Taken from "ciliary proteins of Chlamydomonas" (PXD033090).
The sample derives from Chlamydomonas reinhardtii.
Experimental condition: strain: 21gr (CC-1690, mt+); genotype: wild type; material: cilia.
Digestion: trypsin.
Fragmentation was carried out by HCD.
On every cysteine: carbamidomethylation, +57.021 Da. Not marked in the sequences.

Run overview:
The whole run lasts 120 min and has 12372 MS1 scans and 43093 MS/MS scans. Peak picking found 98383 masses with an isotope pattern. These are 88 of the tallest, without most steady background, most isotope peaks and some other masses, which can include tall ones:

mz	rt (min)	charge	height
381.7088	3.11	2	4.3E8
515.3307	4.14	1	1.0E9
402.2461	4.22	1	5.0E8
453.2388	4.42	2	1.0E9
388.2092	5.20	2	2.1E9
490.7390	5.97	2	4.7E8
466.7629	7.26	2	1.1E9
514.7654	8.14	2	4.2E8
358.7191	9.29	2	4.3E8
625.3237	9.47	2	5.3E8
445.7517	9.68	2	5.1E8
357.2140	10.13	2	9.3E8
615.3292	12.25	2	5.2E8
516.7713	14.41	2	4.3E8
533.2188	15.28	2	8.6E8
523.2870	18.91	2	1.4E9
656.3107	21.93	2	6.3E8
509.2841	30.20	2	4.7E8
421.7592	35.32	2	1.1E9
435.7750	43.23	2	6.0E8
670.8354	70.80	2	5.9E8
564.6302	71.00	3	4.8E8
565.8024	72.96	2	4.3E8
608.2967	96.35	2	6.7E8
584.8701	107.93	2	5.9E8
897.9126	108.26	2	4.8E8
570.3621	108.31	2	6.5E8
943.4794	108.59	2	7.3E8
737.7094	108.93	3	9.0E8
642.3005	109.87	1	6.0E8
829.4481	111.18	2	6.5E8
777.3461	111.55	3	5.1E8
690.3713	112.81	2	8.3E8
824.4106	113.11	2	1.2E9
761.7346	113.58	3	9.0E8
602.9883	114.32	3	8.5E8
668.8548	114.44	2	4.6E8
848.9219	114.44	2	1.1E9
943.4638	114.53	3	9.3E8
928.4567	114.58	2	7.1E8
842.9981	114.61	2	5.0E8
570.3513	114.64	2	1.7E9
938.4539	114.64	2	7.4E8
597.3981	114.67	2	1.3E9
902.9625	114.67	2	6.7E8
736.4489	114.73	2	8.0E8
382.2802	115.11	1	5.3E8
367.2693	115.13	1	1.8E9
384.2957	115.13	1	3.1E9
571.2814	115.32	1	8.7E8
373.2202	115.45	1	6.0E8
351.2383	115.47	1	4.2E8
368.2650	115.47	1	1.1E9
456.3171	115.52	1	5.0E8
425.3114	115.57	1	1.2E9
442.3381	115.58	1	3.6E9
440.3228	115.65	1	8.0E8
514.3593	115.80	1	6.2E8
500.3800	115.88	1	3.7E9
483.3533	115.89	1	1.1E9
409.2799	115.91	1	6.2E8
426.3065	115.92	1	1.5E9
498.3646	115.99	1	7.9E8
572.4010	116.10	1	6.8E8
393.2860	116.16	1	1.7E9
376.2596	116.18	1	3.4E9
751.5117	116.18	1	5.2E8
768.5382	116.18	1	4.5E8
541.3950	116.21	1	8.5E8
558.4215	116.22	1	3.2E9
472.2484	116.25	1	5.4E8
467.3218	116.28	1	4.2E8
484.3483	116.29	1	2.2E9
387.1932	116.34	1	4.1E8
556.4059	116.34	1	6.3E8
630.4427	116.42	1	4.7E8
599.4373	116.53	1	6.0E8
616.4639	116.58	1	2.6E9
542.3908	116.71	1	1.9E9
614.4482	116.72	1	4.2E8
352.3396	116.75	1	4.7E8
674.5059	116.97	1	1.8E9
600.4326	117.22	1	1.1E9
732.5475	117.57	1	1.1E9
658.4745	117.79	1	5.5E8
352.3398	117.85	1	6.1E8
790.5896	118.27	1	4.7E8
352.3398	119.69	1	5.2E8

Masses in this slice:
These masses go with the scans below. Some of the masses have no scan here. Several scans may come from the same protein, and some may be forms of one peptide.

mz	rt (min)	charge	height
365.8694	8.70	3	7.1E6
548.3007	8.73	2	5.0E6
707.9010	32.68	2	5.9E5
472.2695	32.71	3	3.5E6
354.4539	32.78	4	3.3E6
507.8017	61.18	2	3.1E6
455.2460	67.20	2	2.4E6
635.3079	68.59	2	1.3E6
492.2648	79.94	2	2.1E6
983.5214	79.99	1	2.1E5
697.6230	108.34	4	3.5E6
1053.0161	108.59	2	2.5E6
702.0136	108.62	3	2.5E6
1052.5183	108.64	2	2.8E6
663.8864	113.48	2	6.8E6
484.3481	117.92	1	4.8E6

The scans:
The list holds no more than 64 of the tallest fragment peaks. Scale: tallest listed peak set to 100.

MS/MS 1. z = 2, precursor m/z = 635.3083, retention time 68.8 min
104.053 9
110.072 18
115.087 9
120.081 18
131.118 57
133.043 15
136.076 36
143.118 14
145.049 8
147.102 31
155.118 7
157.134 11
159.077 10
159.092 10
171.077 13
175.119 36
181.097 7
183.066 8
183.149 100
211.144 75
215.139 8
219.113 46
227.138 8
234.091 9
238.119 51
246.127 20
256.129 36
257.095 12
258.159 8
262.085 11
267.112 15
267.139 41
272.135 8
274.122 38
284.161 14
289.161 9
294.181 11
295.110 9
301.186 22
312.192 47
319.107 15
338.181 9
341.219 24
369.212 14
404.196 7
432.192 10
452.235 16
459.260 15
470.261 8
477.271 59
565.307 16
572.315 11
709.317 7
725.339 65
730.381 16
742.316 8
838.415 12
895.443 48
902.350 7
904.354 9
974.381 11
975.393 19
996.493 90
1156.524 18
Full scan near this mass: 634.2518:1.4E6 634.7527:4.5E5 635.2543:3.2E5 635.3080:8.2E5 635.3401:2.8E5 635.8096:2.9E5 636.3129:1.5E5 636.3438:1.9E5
Ions assigned: 133.04 imm C(cam); 136.08 imm Y; 175.12 y1; 246.13 a2; 272.14 y2-17; 274.12 b2; 289.16 y2; 319.11 int(CTG); 404.20 a4; 432.19 b4; 565.31 y4; 725.34 y5; 838.42 y6; 895.44 y7; 996.49 y8; 1156.52 y9
ID: ICTGICLYNR 99%

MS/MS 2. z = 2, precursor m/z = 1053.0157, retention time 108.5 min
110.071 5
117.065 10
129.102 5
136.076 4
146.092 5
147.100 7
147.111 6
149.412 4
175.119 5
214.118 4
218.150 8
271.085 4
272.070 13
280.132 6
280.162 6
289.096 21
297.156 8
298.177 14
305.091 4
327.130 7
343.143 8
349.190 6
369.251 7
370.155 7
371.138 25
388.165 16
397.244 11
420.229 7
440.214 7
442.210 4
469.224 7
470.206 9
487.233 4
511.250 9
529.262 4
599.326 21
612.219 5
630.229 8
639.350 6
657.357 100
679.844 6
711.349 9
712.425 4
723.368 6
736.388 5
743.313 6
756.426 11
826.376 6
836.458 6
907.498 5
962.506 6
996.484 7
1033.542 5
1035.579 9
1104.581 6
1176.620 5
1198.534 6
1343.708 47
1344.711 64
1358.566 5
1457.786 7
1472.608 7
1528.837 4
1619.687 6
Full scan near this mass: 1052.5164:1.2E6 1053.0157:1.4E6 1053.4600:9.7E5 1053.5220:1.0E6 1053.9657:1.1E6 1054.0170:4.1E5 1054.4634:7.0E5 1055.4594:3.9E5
Ions assigned: 136.08 imm Y; 175.12 y1; 305.09 b3; 599.33 y5; 630.23 b8-18; 743.31 b9-18; 962.51 y8; 1033.54 y9; 1104.58 y10; 1343.71 y13; 1344.71 y13 13C
ID: SCGAGGSALPAAAASYLPQAQR isolated at M+1 90%

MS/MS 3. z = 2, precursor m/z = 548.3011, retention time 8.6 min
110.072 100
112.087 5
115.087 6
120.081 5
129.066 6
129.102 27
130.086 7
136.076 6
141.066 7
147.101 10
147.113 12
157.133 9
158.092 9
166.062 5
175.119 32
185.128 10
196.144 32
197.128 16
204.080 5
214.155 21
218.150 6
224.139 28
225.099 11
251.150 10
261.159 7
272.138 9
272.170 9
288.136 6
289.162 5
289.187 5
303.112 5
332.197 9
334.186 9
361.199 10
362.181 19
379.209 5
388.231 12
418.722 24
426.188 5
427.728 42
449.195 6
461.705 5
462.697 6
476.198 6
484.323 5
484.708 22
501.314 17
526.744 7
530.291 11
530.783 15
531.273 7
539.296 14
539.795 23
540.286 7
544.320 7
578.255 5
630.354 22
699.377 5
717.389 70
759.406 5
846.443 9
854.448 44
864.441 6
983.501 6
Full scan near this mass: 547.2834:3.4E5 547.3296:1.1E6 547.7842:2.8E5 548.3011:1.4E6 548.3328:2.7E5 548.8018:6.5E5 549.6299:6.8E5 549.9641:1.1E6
Ions assigned: 110.07 imm H; 112.09 imm R-17; 158.09 y1-17; 175.12 y1; 214.16 a2; 224.14 b2-18; 225.10 int(HS); 251.15 int(LH); 272.14 y2-17; 289.16 y2; 361.20 b3-18; 362.18 b3-17; 379.21 b3; 388.23 y3; 418.72 y7-18(2+); 427.73 y7(2+); 501.31 y4; 539.30 precursor-18(2+); 578.26 b5-17; 630.35 y5; 699.38 y6-18; 717.39 y6; 854.45 y7
ID: QLHSEIVNR 99%

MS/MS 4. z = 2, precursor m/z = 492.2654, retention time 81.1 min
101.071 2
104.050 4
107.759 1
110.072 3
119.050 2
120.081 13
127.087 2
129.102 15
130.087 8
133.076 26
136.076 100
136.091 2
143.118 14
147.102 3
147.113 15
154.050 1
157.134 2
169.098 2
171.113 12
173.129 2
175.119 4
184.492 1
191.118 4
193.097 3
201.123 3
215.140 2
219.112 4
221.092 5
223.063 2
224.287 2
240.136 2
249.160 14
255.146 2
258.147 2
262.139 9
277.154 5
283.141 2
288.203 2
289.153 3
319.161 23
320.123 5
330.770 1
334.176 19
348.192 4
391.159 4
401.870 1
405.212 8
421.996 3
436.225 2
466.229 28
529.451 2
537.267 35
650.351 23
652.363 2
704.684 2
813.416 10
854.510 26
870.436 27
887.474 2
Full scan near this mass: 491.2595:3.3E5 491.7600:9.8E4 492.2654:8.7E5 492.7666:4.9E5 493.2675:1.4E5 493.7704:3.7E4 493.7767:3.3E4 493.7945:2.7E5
Ions assigned: 120.08 imm F; 129.10 y1-18; 130.09 y1-17; 136.08 imm Y; 143.12 a2; 147.11 y1; 171.11 b2; 191.12 int(AF-28); 193.10 int(GY-28); 219.11 int(AF); 221.09 int(GY); 249.16 int(YL-28); 262.14 y2; 277.15 int(YL); 319.16 y3; 320.12 int(FGD); 334.18 b3; 348.19 int(YLA); 391.16 int(AFGD); 405.21 int(GYLA); 466.23 y4; 537.27 y5; 650.35 y6; 813.42 y7; 870.44 y8
ID: LGYLAFGDK 99%

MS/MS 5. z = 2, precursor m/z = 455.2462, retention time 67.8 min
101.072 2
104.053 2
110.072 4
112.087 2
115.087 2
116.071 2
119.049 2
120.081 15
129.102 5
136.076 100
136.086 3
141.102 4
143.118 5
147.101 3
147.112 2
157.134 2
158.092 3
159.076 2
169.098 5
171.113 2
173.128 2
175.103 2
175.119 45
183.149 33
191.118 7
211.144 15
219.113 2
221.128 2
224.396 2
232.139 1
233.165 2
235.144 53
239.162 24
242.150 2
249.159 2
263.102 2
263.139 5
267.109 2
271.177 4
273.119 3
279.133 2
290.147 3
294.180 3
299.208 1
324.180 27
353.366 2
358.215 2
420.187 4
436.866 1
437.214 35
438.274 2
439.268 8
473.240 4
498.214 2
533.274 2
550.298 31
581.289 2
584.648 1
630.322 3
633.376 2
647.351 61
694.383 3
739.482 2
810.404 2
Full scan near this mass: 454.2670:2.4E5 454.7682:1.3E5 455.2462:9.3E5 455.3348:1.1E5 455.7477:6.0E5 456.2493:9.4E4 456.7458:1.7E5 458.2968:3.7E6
Ions assigned: 112.09 imm R-17; 120.08 imm F; 136.08 imm Y; 158.09 y1-17; 175.12 y1; 183.15 int(PL-28); 211.14 int(PL); 235.14 a2; 263.10 int(FD); 263.14 b2; 273.12 y2-17; 290.15 y2; 324.18 y5(2+); 358.22 int(PLF); 420.19 y3-17; 437.21 y3; 473.24 int(PLFD); 533.27 y4-17; 550.30 y4; 630.32 y5-17; 647.35 y5
ID: VYPLFDR 99%

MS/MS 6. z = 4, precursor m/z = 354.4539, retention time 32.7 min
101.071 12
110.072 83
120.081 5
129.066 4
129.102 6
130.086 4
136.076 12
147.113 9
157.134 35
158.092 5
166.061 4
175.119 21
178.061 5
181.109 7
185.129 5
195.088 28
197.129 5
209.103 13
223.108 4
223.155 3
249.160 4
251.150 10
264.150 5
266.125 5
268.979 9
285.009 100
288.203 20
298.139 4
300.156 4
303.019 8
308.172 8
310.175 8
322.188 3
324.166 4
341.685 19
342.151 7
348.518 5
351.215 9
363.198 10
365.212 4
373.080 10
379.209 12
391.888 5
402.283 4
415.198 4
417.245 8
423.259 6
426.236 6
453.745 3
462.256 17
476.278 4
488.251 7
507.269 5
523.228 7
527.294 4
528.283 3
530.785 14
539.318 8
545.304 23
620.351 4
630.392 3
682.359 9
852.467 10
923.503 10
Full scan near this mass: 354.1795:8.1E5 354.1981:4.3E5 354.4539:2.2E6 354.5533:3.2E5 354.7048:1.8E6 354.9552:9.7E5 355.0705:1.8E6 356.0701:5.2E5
Ions assigned: 101.07 imm Q; 110.07 imm H; 158.09 y1-17; 175.12 y1; 264.15 y4-18(2+); 266.13 int(HAG); 288.20 y2; 308.17 int(GLH); 322.19 int(ALH); 341.69 y5(2+); 379.21 int(LHQ); 391.89 y10(3+); 417.25 y3; 453.75 y8-17(2+); 462.26 y8(2+); 527.29 y4-18; 528.28 y4-17; 530.79 y9(2+); 545.30 y4; 620.35 b7; 682.36 y5; 852.47 y7; 923.50 y8
ID: LGALHAGLHQELR 99%

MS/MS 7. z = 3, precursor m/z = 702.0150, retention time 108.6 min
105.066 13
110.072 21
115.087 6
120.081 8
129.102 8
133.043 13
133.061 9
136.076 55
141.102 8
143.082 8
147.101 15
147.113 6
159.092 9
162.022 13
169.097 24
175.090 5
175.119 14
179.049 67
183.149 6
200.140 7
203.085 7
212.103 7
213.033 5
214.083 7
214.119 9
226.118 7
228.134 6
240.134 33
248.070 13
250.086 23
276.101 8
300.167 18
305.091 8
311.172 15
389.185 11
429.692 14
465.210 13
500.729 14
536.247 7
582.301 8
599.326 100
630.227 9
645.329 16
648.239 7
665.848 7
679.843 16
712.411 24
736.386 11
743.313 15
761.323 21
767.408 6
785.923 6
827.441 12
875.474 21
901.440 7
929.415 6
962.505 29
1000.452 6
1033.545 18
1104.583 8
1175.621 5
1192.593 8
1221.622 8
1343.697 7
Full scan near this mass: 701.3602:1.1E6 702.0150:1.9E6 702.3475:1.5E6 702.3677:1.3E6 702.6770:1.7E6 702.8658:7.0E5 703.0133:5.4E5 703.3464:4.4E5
Ions assigned: 115.09 int(AA-28); 133.04 imm C(cam); 136.08 imm Y; 141.10 int(PA-28); 143.08 int(AA); 169.10 int(PA); 175.12 y1; 214.12 int(AAA); 226.12 int(PQ); 240.13 int(PAA); 248.07 b2; 300.17 y5(2+); 305.09 b3; 311.17 int(PAAA); 582.30 y5-17; 599.33 y5; 630.23 b8-18; 648.24 b8; 712.41 y6; 743.31 b9-18; 761.32 b9; 827.44 y17-18(2+); 875.47 y7; 929.42 b11; 962.51 y8; 1000.45 b12; 1033.55 y9; 1104.58 y10; 1175.62 y11; 1343.70 y13
ID: SCGAGGSALPAAAASYLPQAQR 99%

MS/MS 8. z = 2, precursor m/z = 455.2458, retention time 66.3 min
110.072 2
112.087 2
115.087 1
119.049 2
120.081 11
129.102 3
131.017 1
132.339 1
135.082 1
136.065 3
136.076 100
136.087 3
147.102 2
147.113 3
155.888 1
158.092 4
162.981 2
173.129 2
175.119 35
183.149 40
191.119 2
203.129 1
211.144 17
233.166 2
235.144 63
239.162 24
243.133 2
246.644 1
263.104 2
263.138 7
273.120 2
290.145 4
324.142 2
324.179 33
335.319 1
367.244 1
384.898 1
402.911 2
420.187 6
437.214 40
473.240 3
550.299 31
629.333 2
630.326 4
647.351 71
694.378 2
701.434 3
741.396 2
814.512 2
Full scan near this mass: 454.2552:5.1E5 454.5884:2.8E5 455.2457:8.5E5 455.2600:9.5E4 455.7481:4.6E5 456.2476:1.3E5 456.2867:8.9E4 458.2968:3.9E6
The same precursor as scan 5, but 2 min earlier. Recurring here: scan 5's b2, y1, y2, y3, y4, y5 and y5(2+).
Ions assigned: 112.09 imm R-17; 120.08 imm F; 136.08 imm Y; 158.09 y1-17; 175.12 y1; 183.15 int(PL-28); 211.14 int(PL); 235.14 a2; 263.10 int(FD); 263.14 b2; 273.12 y2-17; 290.15 y2; 324.18 y5(2+); 420.19 y3-17; 437.21 y3; 473.24 int(PLFD); 550.30 y4; 630.33 y5-17; 647.35 y5
ID: VYPLFDR 99%

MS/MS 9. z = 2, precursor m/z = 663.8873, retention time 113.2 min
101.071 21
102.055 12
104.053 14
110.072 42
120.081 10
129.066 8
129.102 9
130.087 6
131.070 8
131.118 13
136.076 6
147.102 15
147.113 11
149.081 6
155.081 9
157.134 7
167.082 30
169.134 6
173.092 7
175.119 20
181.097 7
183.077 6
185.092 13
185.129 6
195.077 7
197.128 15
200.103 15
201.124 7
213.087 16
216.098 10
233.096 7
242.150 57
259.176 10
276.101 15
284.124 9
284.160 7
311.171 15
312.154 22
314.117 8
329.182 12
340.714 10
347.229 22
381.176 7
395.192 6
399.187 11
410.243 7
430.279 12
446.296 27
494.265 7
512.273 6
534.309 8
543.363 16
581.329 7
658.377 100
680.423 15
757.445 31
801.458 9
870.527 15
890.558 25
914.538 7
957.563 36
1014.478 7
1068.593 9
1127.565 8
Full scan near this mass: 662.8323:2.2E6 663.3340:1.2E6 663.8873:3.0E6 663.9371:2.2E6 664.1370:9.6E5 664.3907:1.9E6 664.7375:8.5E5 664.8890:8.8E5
Ions assigned: 101.07 a2; 129.07 b2; 129.10 y1-18; 130.09 y1-17; 147.11 y1; 242.15 b3; 311.17 int(LQS-18); 312.15 int(VPD); 329.18 int(LQS); 347.23 y3; 399.19 int(PDVS); 446.30 y4; 512.27 int(PDVSL); 534.31 y10-18(2+); 658.38 y6; 757.45 y7; 870.53 y8; 957.56 y9; 1068.59 y10-17
ID: GALQSLVPDVSLK 99%

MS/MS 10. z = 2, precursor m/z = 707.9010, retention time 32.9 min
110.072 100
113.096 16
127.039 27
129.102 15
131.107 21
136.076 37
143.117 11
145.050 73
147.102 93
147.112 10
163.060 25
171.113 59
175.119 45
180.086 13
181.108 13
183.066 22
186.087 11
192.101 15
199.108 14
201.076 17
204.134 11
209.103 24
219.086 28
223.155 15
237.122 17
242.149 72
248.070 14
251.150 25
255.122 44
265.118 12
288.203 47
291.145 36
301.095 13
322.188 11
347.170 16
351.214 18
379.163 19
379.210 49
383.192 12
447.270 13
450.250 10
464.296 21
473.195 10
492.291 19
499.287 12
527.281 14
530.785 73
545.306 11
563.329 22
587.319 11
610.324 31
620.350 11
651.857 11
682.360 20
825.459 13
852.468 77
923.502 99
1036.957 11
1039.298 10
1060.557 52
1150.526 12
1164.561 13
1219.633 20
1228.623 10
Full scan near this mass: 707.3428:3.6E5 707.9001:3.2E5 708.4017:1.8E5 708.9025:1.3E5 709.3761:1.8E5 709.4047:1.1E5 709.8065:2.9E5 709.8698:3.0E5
The same neutral mass as scan 6, at another charge and at about the same time. Recurring here: that scan's b7, y1, y2, y4, y5, y7, y8 and y9(2+).
Ions assigned: 110.07 imm H; 143.12 a2; 171.11 b2; 175.12 y1; 181.11 int(HA-28); 209.10 int(HA); 223.16 int(LH-28); 242.15 b3; 251.15 int(LH); 288.20 y2; 322.19 int(ALH); 379.21 int(LHQ); 464.30 a5; 492.29 b5; 530.79 y9(2+); 545.31 y4; 563.33 b6; 587.32 y10(2+); 620.35 b7; 682.36 y5; 852.47 y7; 923.50 y8; 1060.56 y9
ID: LGALHAGLHQELR 99%

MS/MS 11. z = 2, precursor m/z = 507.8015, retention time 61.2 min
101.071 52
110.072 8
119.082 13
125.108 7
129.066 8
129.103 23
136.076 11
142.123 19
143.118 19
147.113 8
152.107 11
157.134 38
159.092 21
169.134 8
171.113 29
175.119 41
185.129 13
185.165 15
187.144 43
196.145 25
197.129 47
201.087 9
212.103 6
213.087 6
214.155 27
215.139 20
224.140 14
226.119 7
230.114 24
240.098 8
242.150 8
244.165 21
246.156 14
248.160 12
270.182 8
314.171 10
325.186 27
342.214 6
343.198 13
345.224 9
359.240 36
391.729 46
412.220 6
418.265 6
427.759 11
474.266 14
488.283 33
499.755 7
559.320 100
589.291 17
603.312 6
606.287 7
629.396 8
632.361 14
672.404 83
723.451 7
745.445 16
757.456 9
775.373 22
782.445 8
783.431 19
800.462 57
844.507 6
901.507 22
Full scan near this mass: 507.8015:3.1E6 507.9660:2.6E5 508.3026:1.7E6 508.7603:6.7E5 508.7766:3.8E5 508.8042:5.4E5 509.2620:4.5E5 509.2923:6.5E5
Ions assigned: 101.07 imm Q; 157.13 int(LA-28); 175.12 y1; 185.13 int(LA); 187.14 a2; 197.13 b2-18; 201.09 int(AE); 212.10 int(TQ-18); 214.16 int(QL-28); 215.14 b2; 230.11 int(TQ); 242.15 int(QL); 246.16 y2; 314.17 int(LAE); 325.19 b3-18; 342.21 y3-17; 343.20 b3; 359.24 y3; 391.73 y7-18(2+); 488.28 y4; 559.32 y5; 672.40 y6; 782.45 y7-18; 783.43 y7-17; 800.46 y7; 901.51 y8
ID: LTQLAELAR 99%
Likely also present: VAVIVDAVTK, 2+, precursor 507.82. Ions: 147.11 y1; 171.11 b2; 248.16 y2; 270.18 b3; 418.27 y4; 632.36 y6; 745.45 y7

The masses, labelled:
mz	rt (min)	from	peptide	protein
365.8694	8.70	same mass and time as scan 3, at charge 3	QLHSEIVNR	Cilia- and flagella-associated protein 206 (A0A2K3DUY6)
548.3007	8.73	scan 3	QLHSEIVNR	Cilia- and flagella-associated protein 206 (A0A2K3DUY6)
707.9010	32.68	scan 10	LGALHAGLHQELR	Cilia- and flagella-associated protein 206 (A0A2K3DUY6)
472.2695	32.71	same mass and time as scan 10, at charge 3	LGALHAGLHQELR	Cilia- and flagella-associated protein 206 (A0A2K3DUY6)
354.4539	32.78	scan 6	LGALHAGLHQELR	Cilia- and flagella-associated protein 206 (A0A2K3DUY6)
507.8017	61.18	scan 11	LTQLAELAR	Cilia- and flagella-associated protein 206 (A0A2K3DUY6)
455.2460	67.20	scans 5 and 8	VYPLFDR	Cilia- and flagella-associated protein 206 (A0A2K3DUY6)
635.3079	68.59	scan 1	ICTGICLYNR	Cilia- and flagella-associated protein 206 (A0A2K3DUY6)
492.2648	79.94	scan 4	LGYLAFGDK	Cilia- and flagella-associated protein 206 (A0A2K3DUY6)
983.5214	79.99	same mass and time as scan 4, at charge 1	LGYLAFGDK	Cilia- and flagella-associated protein 206 (A0A2K3DUY6)
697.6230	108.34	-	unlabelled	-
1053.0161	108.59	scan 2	SCGAGGSALPAAAASYLPQAQR isolated at M+1	Cilia- and flagella-associated protein 206 (A0A2K3DUY6)
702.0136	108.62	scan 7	SCGAGGSALPAAAASYLPQAQR	Cilia- and flagella-associated protein 206 (A0A2K3DUY6)
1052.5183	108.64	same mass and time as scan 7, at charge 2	SCGAGGSALPAAAASYLPQAQR	Cilia- and flagella-associated protein 206 (A0A2K3DUY6)
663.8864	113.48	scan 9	GALQSLVPDVSLK	Cilia- and flagella-associated protein 206 (A0A2K3DUY6)
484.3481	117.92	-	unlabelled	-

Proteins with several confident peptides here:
- Scans 1, 2, 3, 4, 5, 6, 7, 8, 9, 10 and 11: 8 peptides of Cilia- and flagella-associated protein 206 (CHLRE_04g230340v5, A0A2K3DUY6). These scans cover residues 39-51, 165-205, 276-284, 334-353 and 511-519 of its 691 residues.